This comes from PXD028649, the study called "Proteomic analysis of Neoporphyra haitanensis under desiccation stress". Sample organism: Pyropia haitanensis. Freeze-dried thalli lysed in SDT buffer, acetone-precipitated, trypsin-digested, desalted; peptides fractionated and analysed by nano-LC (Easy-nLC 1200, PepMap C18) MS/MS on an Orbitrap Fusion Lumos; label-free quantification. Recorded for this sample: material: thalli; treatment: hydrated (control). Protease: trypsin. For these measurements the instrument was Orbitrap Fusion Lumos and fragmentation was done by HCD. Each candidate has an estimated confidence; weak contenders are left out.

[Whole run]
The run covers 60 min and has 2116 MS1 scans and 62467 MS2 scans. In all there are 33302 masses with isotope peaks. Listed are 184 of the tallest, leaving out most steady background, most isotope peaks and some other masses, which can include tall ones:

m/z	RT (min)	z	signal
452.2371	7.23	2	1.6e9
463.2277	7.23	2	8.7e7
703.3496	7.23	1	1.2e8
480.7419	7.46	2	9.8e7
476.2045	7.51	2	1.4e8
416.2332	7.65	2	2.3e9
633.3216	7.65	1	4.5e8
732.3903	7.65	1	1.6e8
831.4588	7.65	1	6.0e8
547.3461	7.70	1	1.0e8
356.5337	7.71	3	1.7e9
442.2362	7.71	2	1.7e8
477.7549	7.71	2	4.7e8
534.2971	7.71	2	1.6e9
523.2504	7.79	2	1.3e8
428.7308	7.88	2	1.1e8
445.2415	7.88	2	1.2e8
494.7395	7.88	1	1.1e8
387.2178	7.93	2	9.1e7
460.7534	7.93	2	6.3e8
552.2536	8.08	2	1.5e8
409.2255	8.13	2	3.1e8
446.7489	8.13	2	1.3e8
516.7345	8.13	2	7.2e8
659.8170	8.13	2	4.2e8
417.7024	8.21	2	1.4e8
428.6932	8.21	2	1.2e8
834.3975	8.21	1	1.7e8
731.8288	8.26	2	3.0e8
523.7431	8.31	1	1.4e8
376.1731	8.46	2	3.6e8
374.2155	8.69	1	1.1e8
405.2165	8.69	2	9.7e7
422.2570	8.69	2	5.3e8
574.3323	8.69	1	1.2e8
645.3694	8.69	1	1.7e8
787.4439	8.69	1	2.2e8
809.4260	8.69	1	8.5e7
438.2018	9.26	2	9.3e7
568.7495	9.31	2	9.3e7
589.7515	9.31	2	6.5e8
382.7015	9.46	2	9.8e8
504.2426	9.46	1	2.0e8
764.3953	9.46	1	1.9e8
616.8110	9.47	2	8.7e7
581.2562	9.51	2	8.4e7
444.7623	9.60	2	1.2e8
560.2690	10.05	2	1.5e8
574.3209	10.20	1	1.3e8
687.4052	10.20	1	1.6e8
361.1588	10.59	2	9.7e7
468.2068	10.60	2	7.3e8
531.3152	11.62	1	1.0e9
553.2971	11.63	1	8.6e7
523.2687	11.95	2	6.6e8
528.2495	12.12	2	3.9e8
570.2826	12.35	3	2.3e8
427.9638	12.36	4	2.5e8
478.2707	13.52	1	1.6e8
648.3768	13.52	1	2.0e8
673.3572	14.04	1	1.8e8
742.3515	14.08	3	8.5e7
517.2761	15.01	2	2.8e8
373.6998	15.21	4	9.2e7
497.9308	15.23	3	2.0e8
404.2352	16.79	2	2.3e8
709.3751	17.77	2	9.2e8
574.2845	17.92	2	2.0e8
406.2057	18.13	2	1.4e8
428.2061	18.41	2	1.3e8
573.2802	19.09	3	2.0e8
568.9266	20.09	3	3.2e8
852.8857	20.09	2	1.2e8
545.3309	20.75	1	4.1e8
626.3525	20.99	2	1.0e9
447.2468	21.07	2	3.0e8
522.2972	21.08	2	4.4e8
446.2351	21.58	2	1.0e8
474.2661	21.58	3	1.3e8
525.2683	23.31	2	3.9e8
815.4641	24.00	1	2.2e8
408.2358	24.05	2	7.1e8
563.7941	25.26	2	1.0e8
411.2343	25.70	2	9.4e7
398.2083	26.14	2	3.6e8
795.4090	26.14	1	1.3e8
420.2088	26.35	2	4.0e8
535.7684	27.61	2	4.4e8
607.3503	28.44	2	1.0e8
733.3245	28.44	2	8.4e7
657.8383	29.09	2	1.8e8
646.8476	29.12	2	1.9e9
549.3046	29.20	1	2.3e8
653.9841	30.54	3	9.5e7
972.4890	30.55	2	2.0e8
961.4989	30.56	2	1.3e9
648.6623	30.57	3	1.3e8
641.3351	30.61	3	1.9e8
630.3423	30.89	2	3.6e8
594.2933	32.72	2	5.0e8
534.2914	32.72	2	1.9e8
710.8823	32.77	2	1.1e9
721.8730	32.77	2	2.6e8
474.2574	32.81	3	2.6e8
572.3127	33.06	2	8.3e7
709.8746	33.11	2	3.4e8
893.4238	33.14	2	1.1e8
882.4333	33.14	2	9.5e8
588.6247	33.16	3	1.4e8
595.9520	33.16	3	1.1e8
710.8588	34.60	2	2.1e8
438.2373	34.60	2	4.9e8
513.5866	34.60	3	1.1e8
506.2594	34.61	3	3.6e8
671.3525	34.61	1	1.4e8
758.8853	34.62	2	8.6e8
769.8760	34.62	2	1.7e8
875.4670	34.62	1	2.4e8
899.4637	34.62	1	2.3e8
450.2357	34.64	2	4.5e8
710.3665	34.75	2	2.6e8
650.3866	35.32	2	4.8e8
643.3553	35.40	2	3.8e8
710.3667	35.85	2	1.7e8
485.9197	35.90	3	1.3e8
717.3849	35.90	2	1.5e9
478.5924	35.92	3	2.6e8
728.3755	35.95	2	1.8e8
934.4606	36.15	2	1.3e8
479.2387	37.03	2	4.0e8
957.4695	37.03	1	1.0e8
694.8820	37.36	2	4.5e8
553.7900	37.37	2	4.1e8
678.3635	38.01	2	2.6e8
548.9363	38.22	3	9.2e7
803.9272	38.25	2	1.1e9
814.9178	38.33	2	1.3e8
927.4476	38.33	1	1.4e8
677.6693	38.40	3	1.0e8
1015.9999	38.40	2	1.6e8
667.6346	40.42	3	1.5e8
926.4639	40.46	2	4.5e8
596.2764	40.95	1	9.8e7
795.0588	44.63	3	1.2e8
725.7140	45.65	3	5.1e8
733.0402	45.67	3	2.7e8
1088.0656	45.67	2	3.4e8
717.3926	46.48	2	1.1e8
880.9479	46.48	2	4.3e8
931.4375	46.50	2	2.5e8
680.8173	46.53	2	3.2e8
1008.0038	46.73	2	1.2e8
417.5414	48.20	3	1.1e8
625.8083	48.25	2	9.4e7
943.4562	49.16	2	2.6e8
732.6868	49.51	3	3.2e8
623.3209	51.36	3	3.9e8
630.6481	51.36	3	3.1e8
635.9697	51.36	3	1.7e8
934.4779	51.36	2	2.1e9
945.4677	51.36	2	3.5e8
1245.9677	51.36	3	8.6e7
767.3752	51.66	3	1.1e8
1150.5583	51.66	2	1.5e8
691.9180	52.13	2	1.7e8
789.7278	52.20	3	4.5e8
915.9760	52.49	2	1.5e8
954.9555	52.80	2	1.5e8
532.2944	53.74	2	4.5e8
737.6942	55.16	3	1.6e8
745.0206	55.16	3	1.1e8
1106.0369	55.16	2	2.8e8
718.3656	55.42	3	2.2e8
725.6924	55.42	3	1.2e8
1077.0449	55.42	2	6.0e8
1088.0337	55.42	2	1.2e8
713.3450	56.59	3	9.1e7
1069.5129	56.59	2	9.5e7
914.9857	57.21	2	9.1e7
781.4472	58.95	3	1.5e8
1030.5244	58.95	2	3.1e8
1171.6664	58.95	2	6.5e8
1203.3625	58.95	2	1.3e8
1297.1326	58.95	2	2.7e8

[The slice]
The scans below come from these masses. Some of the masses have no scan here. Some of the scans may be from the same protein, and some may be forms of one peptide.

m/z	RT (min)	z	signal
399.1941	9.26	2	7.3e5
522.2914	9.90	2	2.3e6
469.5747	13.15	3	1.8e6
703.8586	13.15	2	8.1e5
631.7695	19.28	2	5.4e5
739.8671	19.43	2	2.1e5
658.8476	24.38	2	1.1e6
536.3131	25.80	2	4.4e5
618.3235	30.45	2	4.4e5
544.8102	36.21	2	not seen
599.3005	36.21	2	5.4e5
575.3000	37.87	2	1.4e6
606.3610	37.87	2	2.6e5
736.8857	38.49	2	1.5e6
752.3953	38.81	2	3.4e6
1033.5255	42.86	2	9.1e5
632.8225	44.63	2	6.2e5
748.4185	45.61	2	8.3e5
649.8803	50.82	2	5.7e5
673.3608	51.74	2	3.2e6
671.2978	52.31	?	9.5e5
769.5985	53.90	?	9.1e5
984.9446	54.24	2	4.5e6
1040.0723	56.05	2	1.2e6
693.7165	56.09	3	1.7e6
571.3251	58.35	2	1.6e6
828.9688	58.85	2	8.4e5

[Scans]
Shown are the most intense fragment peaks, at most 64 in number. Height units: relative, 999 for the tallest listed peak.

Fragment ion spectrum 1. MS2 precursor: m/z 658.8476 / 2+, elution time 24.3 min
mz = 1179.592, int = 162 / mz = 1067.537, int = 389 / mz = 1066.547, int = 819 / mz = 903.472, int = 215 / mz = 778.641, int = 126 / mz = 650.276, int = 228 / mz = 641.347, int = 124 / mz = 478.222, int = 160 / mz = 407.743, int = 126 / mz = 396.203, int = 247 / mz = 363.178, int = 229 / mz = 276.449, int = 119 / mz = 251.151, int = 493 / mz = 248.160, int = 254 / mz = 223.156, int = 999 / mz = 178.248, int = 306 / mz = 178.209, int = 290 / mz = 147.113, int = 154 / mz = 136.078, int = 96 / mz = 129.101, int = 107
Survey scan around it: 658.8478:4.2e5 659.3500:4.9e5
Best hit: HIYAQIIDDTK 99%
Source protein: Large ribosomal subunit protein uL18c (rpl18, M9PRS6, Pyropia haitanensis)
Matched peaks:
y1-H2O 129.101
Imm-Y 136.078
y1 147.113
a2 223.156
y2 248.160
b2 251.151
b3-H2O 396.203
y4 478.222
y8 903.472
y9 1066.547

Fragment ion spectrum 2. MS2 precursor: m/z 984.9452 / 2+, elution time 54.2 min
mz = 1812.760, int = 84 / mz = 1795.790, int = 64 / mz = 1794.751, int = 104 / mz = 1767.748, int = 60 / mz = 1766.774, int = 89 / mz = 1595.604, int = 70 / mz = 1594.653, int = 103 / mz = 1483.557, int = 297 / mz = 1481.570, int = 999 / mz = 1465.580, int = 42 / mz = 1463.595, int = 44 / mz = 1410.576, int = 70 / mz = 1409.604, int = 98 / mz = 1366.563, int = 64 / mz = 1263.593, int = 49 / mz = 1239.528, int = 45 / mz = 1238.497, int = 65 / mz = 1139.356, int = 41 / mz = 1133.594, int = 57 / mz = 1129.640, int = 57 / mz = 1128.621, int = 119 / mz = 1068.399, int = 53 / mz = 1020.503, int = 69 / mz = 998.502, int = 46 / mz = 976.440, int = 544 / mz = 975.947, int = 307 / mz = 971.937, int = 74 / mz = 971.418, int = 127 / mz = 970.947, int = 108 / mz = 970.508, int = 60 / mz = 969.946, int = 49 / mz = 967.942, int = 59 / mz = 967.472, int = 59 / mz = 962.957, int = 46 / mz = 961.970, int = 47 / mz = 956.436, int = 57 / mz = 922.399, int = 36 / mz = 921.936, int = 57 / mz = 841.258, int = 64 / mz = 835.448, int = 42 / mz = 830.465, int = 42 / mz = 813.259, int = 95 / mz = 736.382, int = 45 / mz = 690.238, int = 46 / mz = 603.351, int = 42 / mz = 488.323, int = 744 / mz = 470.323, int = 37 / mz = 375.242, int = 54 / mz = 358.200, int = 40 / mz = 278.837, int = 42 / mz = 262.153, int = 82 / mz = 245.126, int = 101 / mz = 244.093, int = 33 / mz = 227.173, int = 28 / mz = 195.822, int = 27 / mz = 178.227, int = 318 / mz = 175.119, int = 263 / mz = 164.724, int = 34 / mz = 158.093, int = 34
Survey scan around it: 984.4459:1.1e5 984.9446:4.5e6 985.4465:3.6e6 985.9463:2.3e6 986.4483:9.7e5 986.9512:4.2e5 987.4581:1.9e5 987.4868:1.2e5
Best hit: unidentified

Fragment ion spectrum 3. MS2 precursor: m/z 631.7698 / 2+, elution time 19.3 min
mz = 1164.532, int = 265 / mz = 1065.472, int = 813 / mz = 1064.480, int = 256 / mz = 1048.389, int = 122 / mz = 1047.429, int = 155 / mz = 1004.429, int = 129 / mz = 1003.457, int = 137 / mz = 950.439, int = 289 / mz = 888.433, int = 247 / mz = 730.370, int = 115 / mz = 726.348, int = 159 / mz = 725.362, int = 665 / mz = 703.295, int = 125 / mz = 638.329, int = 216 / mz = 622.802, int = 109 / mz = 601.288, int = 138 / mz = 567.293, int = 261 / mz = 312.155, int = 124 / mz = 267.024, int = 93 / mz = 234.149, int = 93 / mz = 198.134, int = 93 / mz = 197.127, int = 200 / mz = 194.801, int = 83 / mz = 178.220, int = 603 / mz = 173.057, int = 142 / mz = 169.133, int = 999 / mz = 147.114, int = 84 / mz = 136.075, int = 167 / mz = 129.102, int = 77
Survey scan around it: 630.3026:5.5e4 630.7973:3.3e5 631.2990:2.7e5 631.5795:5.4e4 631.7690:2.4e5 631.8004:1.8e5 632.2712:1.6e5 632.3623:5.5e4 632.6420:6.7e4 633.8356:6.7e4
Best hit: DGSDYSASSFAR 99%
Source protein: Uncharacterized protein (I4F81_001999, A0ACC3BN99, Pyropia yezoensis)
Matched peaks:
Imm-Y 136.075
b2 173.057
y5 567.293
y6 638.329
y7 725.362
y8 888.433
y9 1003.457

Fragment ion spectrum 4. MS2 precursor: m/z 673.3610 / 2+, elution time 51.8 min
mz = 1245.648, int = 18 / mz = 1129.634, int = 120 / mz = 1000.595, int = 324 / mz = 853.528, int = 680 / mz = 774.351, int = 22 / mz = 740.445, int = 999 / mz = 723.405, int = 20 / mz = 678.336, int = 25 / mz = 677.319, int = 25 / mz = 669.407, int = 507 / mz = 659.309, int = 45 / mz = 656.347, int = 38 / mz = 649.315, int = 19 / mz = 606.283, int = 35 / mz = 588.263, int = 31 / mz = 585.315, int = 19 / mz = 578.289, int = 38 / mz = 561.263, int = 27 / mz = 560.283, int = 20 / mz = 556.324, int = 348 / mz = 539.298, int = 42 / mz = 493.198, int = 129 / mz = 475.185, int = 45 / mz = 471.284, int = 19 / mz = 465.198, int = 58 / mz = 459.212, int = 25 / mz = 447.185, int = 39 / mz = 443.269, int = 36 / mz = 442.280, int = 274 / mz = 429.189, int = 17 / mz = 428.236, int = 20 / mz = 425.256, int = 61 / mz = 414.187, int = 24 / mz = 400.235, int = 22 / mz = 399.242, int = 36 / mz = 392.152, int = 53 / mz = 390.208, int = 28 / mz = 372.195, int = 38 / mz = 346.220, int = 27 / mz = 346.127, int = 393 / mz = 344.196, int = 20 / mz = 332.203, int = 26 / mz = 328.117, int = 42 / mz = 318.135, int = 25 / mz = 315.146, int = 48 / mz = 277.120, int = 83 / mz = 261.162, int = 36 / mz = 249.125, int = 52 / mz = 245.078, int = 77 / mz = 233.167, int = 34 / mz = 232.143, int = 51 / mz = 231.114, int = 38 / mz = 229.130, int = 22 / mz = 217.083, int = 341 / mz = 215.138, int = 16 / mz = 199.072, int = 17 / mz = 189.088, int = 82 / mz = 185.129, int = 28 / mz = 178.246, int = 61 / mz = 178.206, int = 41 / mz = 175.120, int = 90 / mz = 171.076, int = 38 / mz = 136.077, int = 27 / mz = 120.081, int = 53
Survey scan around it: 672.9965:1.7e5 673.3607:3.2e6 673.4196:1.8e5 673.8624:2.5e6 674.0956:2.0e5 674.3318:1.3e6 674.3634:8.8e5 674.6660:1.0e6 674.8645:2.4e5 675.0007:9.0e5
Best hit: TDEFLALNPLGR 99%
Source protein: Uncharacterized protein (I4F81_001533, A0ACC3BLS6, Pyropia yezoensis)
Matched peaks:
Imm-F 120.081
y1 175.120
internal LA 185.129
a2 189.088
b2-H2O 199.072
b2 217.083
y2 232.143
internal FL-CO 233.167
internal DE 245.078
internal EF-CO 249.125
internal FL 261.162
internal EF 277.120
a3 318.135
b3-H2O 328.117
b3 346.127
internal EFL-H2O 372.195
internal EFL 390.208
y4-NH3 425.256
y4 442.280
a4 465.198
b4-H2O 475.185
b4 493.198
y5-NH3 539.298
y5 556.324
a5 578.289
b5-H2O 588.263
b5 606.283
b6-H2O 659.309
y6 669.407
b6 677.319
y7 740.445
y8 853.528
y9 1000.595
y10 1129.634

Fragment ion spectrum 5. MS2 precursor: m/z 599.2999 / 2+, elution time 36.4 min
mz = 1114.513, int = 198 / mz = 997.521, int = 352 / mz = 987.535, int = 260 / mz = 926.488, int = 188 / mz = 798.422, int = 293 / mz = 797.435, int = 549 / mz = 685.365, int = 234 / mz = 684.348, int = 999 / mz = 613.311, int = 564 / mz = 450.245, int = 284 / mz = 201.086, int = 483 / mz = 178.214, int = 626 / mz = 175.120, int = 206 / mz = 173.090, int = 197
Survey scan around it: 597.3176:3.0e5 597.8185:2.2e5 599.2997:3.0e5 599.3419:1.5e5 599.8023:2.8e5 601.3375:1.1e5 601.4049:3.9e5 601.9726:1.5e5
Best hit: EAAELAYFGAR 99%
Source protein: Uncharacterized protein (I4F81_001999, A0ACC3BN99, Pyropia yezoensis)
Matched peaks:
a2 173.090
y1 175.120
b2 201.086
y4 450.245
y5 613.311
y6 684.348
y7 797.435
y8 926.488
y9 997.521

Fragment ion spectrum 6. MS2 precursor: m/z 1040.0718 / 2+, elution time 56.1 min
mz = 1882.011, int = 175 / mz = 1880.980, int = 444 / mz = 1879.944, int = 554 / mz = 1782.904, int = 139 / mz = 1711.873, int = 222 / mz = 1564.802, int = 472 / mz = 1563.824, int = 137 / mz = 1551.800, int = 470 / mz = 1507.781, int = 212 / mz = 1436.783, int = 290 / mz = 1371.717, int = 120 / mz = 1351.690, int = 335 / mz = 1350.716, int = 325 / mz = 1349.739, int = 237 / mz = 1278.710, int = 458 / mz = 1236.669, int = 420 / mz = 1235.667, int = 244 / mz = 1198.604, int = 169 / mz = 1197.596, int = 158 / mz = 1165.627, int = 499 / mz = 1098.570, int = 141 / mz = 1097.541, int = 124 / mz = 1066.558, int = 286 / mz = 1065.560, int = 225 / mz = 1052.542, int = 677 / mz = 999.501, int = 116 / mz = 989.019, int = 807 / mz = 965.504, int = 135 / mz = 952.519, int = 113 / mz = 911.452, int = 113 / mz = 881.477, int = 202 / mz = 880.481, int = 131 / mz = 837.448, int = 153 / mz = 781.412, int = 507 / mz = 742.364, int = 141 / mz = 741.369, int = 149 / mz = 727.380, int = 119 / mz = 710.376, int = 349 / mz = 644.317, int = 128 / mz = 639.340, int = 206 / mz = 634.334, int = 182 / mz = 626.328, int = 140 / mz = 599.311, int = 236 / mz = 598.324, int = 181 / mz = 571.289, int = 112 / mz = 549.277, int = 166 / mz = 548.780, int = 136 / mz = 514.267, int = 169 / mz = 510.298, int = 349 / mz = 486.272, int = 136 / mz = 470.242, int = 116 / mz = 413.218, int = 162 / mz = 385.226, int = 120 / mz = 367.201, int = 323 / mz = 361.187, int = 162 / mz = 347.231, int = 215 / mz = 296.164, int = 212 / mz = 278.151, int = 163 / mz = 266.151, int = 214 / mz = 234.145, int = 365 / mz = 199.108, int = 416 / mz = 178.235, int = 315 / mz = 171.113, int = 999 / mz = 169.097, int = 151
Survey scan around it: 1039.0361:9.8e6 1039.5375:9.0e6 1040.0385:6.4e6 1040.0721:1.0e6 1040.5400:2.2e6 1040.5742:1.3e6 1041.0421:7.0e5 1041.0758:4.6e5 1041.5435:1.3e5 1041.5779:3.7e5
Best hit: VLTTLDSALLSQTYLVGER 99%
Source protein: Uncharacterized protein (I4F81_001533, A0ACC3BLS6, Pyropia yezoensis)
Matched peaks:
y3 361.187
y13-NH3^2 710.376
y7 837.448
y8 965.504
y9 1052.542
y10 1165.627
y11 1278.710
y12 1349.739
y13 1436.783
y14 1551.800
Probably co-isolated: TPPAFGGIDGVNAVAAEYLSK [z=2] - b2 199.108, y2 234.145, b3 296.164, y3 347.231, b4 367.201, y4 510.298, b5 514.267, b6 571.289, y5 639.340, y7 781.412, y8 880.481, y10 1065.560, b13 1197.596

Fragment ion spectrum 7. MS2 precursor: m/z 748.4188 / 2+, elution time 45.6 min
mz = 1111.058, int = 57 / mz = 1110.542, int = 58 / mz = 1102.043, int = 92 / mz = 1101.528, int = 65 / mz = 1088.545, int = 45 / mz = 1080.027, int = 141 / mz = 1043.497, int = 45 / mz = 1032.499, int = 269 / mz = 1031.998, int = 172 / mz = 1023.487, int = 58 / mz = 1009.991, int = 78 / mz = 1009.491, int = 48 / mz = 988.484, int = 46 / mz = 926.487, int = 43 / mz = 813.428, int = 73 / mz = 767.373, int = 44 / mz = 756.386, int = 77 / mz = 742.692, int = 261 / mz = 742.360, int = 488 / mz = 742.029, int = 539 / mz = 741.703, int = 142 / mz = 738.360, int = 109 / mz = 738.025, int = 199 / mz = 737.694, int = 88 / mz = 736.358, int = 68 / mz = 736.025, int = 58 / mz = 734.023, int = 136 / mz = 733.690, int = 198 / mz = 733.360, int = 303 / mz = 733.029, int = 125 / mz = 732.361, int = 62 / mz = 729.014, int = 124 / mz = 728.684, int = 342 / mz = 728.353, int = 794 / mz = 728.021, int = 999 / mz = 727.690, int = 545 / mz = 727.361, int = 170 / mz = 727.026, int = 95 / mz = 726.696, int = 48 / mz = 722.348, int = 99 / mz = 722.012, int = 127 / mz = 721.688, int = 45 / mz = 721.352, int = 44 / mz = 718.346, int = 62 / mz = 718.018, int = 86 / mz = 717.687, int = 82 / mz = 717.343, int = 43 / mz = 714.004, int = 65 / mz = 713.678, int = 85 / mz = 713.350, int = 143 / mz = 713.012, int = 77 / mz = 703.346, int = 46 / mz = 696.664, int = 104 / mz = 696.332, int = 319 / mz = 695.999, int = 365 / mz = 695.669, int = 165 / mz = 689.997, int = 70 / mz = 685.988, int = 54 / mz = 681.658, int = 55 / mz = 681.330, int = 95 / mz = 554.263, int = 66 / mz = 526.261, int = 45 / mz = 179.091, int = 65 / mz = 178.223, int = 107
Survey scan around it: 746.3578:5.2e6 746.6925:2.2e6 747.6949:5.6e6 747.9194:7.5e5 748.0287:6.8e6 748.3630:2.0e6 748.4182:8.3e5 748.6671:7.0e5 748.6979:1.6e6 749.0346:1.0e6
Best hit: DVAALVIPGEVAQGR selected as M+1 45%
Source protein: Uncharacterized protein (I4F81_001669, A0ACC3BNK8, Pyropia yezoensis), if the peptide is right
Matched peaks:
y8 813.428
y9 926.487

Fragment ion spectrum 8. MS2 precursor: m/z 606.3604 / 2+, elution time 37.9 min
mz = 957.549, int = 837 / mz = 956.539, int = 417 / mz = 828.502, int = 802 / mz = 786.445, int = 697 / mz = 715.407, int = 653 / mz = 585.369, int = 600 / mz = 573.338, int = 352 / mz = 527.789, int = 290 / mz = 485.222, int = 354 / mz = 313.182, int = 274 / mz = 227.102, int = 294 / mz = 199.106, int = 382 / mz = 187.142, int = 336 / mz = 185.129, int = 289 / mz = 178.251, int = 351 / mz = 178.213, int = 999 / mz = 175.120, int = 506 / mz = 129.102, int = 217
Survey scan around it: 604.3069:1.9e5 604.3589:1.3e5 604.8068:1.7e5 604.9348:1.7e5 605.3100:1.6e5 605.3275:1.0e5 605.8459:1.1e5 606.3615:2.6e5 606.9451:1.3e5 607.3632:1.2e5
Best hit: LAAGLAAAGVELR 99%
Source protein: Uncharacterized protein (I4F81_001455, A0ACC3BLL9, Pyropia yezoensis)
Matched peaks:
y1 175.120
b2 185.129
b4 313.182
y5 573.338
y7 715.407
y8 786.445
y10 956.539

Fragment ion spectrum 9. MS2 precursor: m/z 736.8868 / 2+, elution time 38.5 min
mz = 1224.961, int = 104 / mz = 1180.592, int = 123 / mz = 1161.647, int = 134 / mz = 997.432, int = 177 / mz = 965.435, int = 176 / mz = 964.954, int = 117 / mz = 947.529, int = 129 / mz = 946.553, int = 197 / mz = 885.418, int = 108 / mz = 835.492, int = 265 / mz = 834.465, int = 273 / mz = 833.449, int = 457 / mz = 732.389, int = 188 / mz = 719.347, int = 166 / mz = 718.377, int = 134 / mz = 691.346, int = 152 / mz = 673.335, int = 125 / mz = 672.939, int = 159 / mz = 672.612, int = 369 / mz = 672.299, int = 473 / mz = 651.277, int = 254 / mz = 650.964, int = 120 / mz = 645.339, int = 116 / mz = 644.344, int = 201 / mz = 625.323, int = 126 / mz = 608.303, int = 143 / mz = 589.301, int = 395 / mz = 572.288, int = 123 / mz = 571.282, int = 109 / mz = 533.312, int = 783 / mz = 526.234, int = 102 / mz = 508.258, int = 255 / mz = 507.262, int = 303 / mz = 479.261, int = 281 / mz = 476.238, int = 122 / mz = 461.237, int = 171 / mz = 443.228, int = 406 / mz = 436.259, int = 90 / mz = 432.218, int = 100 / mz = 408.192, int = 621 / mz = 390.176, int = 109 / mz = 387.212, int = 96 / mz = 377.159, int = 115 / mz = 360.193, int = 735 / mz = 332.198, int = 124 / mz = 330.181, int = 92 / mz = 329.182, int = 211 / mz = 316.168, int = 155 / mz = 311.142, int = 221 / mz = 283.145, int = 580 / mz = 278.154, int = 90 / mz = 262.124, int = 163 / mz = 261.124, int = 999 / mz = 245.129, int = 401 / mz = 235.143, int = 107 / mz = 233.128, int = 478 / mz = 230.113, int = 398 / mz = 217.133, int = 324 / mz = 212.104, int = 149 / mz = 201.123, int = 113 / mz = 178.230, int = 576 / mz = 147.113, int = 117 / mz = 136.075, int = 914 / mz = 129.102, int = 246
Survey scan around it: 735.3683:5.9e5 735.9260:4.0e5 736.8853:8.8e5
Best hit: YFNTLTAQPAFAK selected as M+1 99%
Source protein: Uncharacterized protein (I4F81_001533, A0ACC3BLS6, Pyropia yezoensis)
Matched peaks:
Imm-Y 136.075
y1 147.113
y2-NH3 201.123
a2 283.145
b2 311.142
internal PAF 316.168
internal NTL 329.182
y4 436.259
b4 526.234
y5 533.312
y6-NH3 644.344
y8 833.449
y9 946.553
y11 1161.647

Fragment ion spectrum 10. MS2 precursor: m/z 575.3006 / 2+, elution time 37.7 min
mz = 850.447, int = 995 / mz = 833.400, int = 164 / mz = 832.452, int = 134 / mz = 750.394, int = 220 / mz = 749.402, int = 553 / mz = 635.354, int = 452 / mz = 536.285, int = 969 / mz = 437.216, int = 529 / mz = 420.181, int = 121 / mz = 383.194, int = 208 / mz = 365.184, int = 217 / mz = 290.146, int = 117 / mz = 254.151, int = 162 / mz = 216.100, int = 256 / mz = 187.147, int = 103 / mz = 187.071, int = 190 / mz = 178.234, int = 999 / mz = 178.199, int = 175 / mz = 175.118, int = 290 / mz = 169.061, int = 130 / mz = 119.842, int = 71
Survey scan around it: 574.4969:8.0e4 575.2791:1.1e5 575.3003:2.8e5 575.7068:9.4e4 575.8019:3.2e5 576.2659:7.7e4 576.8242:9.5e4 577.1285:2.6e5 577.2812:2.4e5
Best hit: EGITNVVFDR 99%
Source protein: Large ribosomal subunit protein uL18c (rpl18, M9PRS6, Pyropia haitanensis)
Matched peaks:
b2-H2O 169.061
y1 175.118
b2 187.071
internal TN 216.100
y2 290.146
b4-H2O 383.194
y3 437.216
y4 536.285
y5 635.354
y6 749.402
y7 850.447

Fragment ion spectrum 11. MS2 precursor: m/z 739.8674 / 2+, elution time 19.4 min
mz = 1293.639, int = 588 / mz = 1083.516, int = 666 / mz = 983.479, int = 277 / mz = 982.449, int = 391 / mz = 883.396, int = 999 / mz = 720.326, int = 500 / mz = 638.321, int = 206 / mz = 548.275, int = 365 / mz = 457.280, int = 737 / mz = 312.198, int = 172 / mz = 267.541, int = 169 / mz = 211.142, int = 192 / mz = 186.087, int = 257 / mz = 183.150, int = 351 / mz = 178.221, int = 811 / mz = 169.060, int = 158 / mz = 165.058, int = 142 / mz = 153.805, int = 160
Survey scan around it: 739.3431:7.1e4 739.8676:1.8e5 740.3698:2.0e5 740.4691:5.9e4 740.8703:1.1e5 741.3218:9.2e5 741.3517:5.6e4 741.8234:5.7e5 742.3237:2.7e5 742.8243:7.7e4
Best hit: GQPLTVYGDGSQTR 90%
Source protein: Uncharacterized protein (I4F81_009595, A0ACC3CAE8, Pyropia yezoensis)
Matched peaks:
b2-NH3 169.060
internal PL-CO 183.150
b2 186.087
internal PL 211.142
y5 548.275
y12-H2O^2 638.321
y7 720.326
y8 883.396
y9 982.449
y10 1083.516
y12 1293.639

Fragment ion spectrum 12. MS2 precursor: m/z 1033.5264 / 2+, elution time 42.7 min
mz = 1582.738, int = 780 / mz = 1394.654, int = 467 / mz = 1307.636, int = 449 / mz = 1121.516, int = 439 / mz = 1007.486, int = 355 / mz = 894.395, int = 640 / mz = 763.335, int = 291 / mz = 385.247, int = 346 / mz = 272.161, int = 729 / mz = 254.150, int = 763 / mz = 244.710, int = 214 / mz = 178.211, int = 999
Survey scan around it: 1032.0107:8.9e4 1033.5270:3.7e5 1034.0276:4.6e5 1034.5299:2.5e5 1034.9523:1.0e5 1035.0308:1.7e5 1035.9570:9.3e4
Best hit: GITLVSTSSVNLNNQEFDK 90%
Source protein: Large ribosomal subunit protein uL18c (rpl18, M9PRS6, Pyropia haitanensis)
Matched peaks:
b3-H2O 254.150
b3 272.161
b4 385.247
y6-NH3 763.335
y7 894.395
y8 1007.486
y9 1121.516
y11 1307.636
y12 1394.654
y14 1582.738

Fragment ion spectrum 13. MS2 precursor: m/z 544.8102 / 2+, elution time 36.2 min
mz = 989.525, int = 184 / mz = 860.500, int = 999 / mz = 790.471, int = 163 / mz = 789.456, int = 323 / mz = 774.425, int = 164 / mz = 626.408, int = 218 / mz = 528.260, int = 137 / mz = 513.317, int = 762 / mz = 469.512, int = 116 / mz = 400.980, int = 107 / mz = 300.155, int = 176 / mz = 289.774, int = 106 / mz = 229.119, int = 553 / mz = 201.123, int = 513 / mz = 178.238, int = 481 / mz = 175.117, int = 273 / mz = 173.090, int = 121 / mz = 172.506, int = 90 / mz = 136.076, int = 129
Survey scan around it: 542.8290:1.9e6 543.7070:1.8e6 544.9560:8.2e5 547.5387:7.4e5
Best hit: VEAYLPQLR 99%
Source protein: Uncharacterized protein (I4F81_000541, A0ACC3BJ46, Pyropia yezoensis)
Matched peaks:
Imm-Y 136.076
y1 175.117
a2 201.123
b2 229.119
b3 300.155
y4 513.317
y5 626.408
y6 789.456
y7 860.500
y8 989.525

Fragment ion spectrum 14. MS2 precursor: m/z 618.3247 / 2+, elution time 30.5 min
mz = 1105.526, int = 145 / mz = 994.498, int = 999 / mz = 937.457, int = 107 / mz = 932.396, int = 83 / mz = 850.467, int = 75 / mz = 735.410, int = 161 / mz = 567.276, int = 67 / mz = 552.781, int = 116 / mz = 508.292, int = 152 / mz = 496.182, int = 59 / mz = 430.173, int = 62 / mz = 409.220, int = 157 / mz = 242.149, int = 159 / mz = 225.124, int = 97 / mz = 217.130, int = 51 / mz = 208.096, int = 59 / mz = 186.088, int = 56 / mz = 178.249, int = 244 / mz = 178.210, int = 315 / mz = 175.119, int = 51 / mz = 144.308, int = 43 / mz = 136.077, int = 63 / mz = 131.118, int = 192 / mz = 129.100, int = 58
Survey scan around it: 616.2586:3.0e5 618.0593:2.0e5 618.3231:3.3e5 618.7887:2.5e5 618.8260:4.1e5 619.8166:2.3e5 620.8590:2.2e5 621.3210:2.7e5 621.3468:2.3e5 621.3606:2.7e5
Best hit: LQGSDNIVSFR 99%
Source protein: Uncharacterized protein (I4F81_001999, A0ACC3BN99, Pyropia yezoensis)
Matched peaks:
y1 175.119
internal QG 186.088
b2-NH3 225.124
b2 242.149
y3 409.220
y4 508.292
y10-H2O^2 552.781
y6 735.410
y8 937.457
y9 994.498
y10-NH3 1105.526

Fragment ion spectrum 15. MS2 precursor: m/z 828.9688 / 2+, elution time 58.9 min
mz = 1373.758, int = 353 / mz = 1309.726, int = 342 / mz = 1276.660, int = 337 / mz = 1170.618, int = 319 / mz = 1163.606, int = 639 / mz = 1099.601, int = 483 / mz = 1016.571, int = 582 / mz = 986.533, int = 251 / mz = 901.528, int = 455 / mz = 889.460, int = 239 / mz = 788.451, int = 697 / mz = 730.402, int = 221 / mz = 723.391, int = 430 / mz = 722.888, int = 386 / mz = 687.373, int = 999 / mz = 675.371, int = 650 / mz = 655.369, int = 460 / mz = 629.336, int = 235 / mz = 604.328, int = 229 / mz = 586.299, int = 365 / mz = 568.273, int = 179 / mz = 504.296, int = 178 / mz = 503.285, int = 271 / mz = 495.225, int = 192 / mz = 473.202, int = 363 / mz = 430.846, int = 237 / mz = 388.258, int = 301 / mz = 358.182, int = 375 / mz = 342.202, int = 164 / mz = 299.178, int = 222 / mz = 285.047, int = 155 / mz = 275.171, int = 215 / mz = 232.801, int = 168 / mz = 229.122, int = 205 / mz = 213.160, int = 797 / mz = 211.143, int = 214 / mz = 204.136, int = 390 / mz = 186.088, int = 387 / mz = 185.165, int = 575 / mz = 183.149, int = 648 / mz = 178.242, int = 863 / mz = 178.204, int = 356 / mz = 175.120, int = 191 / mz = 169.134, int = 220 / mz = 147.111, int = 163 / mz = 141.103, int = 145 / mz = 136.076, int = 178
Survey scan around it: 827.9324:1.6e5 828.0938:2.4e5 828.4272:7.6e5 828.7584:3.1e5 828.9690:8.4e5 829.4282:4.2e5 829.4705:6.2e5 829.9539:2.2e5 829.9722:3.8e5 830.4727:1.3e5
Best hit: LVAPLM[Oxidation]DLIATN[Deamidated]LAGK 99%
Source protein: Uncharacterized protein (I4F81_005467, A0ACC3BYF7, Pyropia yezoensis)
Matched peaks:
y1 147.111
internal PL-CO 183.149
a2 185.165
y2 204.136
internal PL 211.143
b2 213.160
y3 275.171
internal DLI 342.202
internal PLM[Oxidation] 358.182
y4 388.258
y5 503.285
y6 604.328
y13-CH4SO^2 655.369
y7 675.371
y13^2 687.373
y14^2 722.888
y14^2 isotope 723.391
y8 788.451
y9 901.528
y10 1016.571
y11-CH4SO 1099.601
y11 1163.606
y12 1276.660
y13 1373.758

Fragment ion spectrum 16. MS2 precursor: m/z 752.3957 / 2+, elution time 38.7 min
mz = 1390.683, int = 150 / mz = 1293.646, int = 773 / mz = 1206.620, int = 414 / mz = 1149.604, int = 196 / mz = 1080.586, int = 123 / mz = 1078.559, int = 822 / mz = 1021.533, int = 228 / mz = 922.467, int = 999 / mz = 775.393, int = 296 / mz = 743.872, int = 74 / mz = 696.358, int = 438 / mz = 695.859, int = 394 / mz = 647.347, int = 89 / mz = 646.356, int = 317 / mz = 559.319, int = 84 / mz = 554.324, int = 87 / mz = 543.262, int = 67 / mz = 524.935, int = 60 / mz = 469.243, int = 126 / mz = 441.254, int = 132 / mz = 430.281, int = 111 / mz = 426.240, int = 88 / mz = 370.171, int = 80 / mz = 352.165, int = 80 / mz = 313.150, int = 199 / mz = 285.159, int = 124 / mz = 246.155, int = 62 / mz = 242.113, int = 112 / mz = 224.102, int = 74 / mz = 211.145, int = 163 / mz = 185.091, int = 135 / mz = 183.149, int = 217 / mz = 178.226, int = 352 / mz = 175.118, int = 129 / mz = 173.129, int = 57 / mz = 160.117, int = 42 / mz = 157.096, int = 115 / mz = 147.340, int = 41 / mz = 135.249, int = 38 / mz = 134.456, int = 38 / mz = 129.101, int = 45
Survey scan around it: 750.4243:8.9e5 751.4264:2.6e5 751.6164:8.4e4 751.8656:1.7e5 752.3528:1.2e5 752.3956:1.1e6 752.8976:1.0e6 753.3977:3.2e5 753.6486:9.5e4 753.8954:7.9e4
Best hit: LPSGAGVFESEAIAR 99%
Source protein: Uncharacterized protein (I4F81_001533, A0ACC3BLS6, Pyropia yezoensis)
Matched peaks:
y1 175.118
a2 183.149
internal PS 185.091
b2 211.145
internal PSG-H2O 224.102
internal PSG 242.113
y2 246.155
internal GAGV 285.159
internal PSGA 313.150
internal PSGAG 370.171
b5 426.240
y4 430.281
internal PSGAGV 469.243
y5 559.319
y6 646.356
y14^2 695.859
y14^2 isotope 696.358
precursor-NH3^2 743.872
y7 775.393
y8 922.467
y9 1021.533
y10 1078.559
y11 1149.604
y12 1206.620
y13 1293.646
y14 1390.683

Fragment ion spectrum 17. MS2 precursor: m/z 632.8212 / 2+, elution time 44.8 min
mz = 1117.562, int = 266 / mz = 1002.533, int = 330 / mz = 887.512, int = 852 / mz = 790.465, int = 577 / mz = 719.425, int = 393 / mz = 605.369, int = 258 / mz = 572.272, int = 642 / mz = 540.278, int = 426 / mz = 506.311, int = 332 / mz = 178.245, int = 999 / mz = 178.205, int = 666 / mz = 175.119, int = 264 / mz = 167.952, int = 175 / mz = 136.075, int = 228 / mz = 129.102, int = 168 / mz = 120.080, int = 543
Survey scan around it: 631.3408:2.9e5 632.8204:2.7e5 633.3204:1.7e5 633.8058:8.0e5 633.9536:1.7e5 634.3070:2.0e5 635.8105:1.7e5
Best hit: FDDPANVAFLR 99%
Source protein: Uncharacterized protein (I4F81_001533, A0ACC3BLS6, Pyropia yezoensis)
Matched peaks:
Imm-F 120.080
y1 175.119
y4 506.311
y5 605.369
y6 719.425
y7 790.465
y8 887.512
y9 1002.533
y10 1117.562

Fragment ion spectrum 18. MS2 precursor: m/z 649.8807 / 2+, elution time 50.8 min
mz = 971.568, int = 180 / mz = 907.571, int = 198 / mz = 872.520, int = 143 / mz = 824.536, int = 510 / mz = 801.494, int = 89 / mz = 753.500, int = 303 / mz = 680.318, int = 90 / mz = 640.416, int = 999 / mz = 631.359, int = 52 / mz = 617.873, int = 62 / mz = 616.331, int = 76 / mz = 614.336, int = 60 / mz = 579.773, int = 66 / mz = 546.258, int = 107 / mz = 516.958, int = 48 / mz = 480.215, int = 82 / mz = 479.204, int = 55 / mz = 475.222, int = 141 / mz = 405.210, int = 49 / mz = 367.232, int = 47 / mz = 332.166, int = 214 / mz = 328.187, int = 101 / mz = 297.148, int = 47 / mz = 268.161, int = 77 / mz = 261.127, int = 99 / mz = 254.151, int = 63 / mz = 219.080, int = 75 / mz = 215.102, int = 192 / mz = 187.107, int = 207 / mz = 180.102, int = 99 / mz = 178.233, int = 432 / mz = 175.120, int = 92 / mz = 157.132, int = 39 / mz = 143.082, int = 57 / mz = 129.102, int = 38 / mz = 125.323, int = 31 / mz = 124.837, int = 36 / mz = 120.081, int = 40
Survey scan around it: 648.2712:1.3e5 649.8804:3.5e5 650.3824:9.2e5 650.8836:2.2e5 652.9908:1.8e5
Best hit: DVLM[Oxidation]ALPVAVVR 99%
Source protein: Uncharacterized protein (I4F81_004731, A0ACC3BW54, Pyropia yezoensis)
Matched peaks:
y1 175.120
a2 187.107
b2 215.102
internal M[Oxidation]A 219.080
internal LM[Oxidation] 261.127
b3 328.187
internal LM[Oxidation]A 332.166
internal PVAV 367.232
b4 475.222
b5 546.258
y6 640.416
y7 753.500
y8 824.536
y9-CH4SO 907.571
y9 971.568

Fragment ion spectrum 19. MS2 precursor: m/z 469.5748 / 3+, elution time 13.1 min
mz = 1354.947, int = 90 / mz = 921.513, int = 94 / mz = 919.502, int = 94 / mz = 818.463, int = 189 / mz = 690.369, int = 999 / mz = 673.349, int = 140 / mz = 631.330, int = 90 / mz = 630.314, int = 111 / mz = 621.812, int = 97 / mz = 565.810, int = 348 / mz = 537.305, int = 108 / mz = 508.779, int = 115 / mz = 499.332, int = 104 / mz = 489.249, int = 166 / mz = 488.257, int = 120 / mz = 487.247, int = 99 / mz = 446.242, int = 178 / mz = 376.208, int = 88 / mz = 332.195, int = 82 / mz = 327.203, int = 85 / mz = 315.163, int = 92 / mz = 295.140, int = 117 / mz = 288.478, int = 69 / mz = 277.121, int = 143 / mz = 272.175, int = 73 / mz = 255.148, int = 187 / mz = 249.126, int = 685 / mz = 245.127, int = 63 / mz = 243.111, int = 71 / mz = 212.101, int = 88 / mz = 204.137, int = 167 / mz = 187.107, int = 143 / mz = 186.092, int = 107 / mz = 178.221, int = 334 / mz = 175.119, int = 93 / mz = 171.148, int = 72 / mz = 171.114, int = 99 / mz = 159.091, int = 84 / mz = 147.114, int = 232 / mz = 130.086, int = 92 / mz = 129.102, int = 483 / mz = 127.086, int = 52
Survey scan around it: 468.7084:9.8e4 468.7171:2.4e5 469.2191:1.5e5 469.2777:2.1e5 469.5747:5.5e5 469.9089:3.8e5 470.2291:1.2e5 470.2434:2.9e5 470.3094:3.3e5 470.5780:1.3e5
Best hit: FEGGPTKPFNQGK 99%
Source protein: Uncharacterized protein (I4F81_001533, A0ACC3BLS6, Pyropia yezoensis)
Matched peaks:
y1-H2O 129.102
y1-NH3 130.086
y1 147.114
y2-NH3 187.107
y2 204.137
internal NQ 243.111
a2 249.126
b2 277.121
y3-NH3 315.163
y3 332.195
y4 446.242
y9^2 508.779
y10^2 537.305
y11^2 565.810
y12-NH3^2 621.812
y12^2 630.314
y6-NH3 673.349
y6 690.369
y7 818.463
y8 919.502

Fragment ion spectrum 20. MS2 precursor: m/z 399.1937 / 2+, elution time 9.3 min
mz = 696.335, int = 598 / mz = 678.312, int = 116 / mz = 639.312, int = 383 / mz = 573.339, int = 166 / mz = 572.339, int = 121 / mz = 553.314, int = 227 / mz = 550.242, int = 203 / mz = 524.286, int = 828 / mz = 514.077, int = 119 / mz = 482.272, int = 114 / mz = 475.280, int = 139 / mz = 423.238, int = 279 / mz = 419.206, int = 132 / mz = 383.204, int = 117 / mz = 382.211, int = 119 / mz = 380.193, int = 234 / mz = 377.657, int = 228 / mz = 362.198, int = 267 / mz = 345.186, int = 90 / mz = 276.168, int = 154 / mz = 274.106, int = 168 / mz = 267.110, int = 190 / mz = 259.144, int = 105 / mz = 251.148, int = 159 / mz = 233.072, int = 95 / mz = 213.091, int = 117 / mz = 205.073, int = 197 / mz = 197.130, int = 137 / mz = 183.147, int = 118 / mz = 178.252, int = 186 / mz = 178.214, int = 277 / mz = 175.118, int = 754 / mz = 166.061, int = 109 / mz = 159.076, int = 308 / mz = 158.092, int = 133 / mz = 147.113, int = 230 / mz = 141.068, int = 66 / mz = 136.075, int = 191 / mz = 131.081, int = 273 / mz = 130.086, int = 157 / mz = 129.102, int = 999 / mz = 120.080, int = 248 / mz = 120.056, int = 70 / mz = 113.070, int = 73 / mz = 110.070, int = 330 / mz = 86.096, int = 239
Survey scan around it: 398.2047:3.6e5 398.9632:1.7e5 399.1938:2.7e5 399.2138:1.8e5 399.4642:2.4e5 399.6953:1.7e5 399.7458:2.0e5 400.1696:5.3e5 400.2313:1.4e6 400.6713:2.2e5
Best hit: TGDTFTR 99%
Source protein: Uncharacterized protein (I4F81_001999, A0ACC3BN99, Pyropia yezoensis)
Matched peaks:
Imm-F 120.080
a2 131.081
b2-H2O 141.068
y1-NH3 158.092
b2 159.076
y1 175.118
y2-NH3 259.144
b3 274.106
y2 276.168
y3 423.238
y4 524.286
y5 639.312
y6 696.335

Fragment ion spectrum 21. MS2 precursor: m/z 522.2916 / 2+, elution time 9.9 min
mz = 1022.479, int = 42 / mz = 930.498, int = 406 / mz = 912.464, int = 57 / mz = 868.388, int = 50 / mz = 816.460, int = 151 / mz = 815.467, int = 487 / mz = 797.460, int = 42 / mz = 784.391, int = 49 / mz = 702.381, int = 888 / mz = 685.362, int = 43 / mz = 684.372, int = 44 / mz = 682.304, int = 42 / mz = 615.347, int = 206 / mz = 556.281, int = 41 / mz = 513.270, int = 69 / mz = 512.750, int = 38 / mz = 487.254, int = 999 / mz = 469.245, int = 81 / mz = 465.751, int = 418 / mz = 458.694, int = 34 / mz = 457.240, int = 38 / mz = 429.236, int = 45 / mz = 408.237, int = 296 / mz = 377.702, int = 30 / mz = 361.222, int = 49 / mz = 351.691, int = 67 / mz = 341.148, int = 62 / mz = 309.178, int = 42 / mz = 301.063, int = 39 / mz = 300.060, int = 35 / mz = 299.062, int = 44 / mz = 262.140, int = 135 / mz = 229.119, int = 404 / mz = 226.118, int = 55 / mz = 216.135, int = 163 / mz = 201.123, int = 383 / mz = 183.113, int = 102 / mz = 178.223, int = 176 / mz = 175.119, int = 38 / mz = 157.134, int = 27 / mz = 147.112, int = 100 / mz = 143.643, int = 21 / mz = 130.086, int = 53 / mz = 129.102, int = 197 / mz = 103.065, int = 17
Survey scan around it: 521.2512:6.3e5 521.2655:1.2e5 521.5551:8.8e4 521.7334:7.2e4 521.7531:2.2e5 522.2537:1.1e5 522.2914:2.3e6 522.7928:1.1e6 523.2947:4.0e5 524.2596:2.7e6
Best hit: LDISKPQDK 99%
Source protein: Uncharacterized protein (I4F81_001533, A0ACC3BLS6, Pyropia yezoensis)
Matched peaks:
y1-H2O 129.102
y1-NH3 130.086
y1 147.112
a2 201.123
internal SK 216.135
internal PQ 226.118
b2 229.119
y2 262.140
internal PQD 341.148
y6^2 351.691
y7^2 408.237
b4 429.236
y8-NH3^2 457.240
y8^2 465.751
y4-H2O 469.245
y4 487.254
y5 615.347
y6-H2O 684.372
y6-NH3 685.362
y6 702.381
y7-H2O 797.460
y7 815.467
y8 930.498

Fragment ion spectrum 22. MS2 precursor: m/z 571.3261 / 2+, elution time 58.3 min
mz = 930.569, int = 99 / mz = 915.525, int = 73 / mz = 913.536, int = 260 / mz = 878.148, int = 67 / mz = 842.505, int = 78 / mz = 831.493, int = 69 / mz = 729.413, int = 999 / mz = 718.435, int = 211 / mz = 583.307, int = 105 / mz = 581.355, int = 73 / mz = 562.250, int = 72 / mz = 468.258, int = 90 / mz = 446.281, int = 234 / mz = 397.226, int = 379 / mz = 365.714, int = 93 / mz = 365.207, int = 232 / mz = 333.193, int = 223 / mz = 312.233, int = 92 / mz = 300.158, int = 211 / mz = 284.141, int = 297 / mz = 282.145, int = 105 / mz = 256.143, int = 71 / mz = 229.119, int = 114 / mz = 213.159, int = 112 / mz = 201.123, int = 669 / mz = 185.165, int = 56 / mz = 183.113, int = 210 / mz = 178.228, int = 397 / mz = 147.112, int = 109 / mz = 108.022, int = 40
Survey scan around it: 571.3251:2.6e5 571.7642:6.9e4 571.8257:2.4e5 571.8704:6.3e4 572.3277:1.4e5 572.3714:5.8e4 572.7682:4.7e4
Best hit: EVALPWLWK 99%
Source protein: Uncharacterized protein (I4F81_001533, A0ACC3BLS6, Pyropia yezoensis)
Matched peaks:
y1 147.112
a2 201.123
b2 229.119
b3-H2O 282.145
internal PW 284.141
b3 300.158
y2 333.193
y5^2 365.207
internal LPW 397.226
y3 446.281
internal PWLW 583.307
y5 729.413
y6 842.505
y7 913.536

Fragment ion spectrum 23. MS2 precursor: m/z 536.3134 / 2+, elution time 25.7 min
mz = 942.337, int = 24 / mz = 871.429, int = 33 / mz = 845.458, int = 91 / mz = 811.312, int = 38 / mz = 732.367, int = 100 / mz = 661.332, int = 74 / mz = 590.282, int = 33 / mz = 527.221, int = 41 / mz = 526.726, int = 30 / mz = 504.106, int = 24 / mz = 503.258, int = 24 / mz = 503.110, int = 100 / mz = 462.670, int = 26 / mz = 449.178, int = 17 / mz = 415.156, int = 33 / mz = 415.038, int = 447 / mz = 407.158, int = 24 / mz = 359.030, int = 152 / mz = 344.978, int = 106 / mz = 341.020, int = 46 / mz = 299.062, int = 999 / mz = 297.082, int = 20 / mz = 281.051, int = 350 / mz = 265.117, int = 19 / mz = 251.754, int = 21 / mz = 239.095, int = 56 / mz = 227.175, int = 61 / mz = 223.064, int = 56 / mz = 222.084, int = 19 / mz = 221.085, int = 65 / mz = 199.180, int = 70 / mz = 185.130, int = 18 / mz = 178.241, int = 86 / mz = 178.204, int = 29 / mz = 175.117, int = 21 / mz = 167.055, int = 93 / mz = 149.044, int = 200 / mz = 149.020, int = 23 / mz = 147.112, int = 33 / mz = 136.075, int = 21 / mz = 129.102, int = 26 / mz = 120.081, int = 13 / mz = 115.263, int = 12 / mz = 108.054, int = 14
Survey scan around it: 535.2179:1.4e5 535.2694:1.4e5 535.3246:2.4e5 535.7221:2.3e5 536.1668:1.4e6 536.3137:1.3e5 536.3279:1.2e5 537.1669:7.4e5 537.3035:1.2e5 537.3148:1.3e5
Best hit: LLLAASDAAAR 80%
Source protein: Uncharacterized protein (I4F81_002664, A0ACC3BR51, Pyropia yezoensis), if the peptide is right
Matched peaks:
y1 175.117
a2 199.180
b2 227.175
y5 503.258
y6 590.282
y7 661.332
y8 732.367
y9 845.458

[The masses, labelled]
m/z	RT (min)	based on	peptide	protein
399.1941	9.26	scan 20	TGDTFTR	Uncharacterized protein (A0ACC3BN99)
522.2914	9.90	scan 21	LDISKPQDK	Uncharacterized protein (A0ACC3BLS6)
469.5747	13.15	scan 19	FEGGPTKPFNQGK	Uncharacterized protein (A0ACC3BLS6)
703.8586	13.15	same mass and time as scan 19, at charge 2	FEGGPTKPFNQGK	Uncharacterized protein (A0ACC3BLS6)
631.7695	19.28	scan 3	DGSDYSASSFAR	Uncharacterized protein (A0ACC3BN99)
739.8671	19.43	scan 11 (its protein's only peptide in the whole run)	GQPLTVYGDGSQTR	Uncharacterized protein (A0ACC3CAE8) (rests on one peptide)
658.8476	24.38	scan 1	HIYAQIIDDTK	rpl18
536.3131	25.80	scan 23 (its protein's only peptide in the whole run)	LLLAASDAAAR (uncertain)	Uncharacterized protein (A0ACC3BR51), if the peptide is right (rests on one peptide)
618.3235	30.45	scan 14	LQGSDNIVSFR	Uncharacterized protein (A0ACC3BN99)
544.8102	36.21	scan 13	VEAYLPQLR	Uncharacterized protein (A0ACC3BJ46)
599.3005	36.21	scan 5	EAAELAYFGAR	Uncharacterized protein (A0ACC3BN99)
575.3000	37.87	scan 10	EGITNVVFDR	rpl18
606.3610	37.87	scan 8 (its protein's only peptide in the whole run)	LAAGLAAAGVELR	Uncharacterized protein (A0ACC3BLL9) (rests on one peptide)
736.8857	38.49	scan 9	YFNTLTAQPAFAK selected as M+1	Uncharacterized protein (A0ACC3BLS6)
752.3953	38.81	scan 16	LPSGAGVFESEAIAR	Uncharacterized protein (A0ACC3BLS6)
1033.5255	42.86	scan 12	GITLVSTSSVNLNNQEFDK	rpl18
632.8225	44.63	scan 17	FDDPANVAFLR	Uncharacterized protein (A0ACC3BLS6)
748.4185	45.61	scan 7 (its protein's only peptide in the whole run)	DVAALVIPGEVAQGR selected as M+1 (only a guess)	Uncharacterized protein (A0ACC3BNK8), if the peptide is right (rests on one peptide)
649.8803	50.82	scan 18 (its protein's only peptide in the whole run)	DVLM[Oxidation]ALPVAVVR	Uncharacterized protein (A0ACC3BW54) (rests on one peptide)
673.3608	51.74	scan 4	TDEFLALNPLGR	Uncharacterized protein (A0ACC3BLS6)
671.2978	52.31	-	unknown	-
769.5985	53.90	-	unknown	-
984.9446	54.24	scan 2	unknown	-
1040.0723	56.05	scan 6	VLTTLDSALLSQTYLVGER	Uncharacterized protein (A0ACC3BLS6)
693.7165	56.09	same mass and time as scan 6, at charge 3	VLTTLDSALLSQTYLVGER	Uncharacterized protein (A0ACC3BLS6)
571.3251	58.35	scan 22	EVALPWLWK	Uncharacterized protein (A0ACC3BLS6)
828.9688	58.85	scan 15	LVAPLM[Oxidation]DLIATN[Deamidated]LAGK	Uncharacterized protein (A0ACC3BYF7)

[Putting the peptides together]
- Scans 1, 10 and 12: 3 peptides of Large ribosomal subunit protein uL18c (rpl18, M9PRS6, Pyropia haitanensis). These scans cover residues 37-66 and 88-97 of its 120 residues.
- Scans 3, 5, 14 and 20: 4 peptides of Uncharacterized protein (I4F81_001999, A0ACC3BN99, Pyropia yezoensis). These scans cover residues 872-883, 920-930, 1319-1325 and 1468-1478 of its 1522 residues.
- Scans 4, 6, 9, 16, 17, 19, 21 and 22: 8 peptides of Uncharacterized protein (I4F81_001533, A0ACC3BLS6, Pyropia yezoensis). These scans cover residues 281-291, 505-516, 522-536, 601-619, 653-665, 739-747, 839-847 and 860-872 of its 875 residues.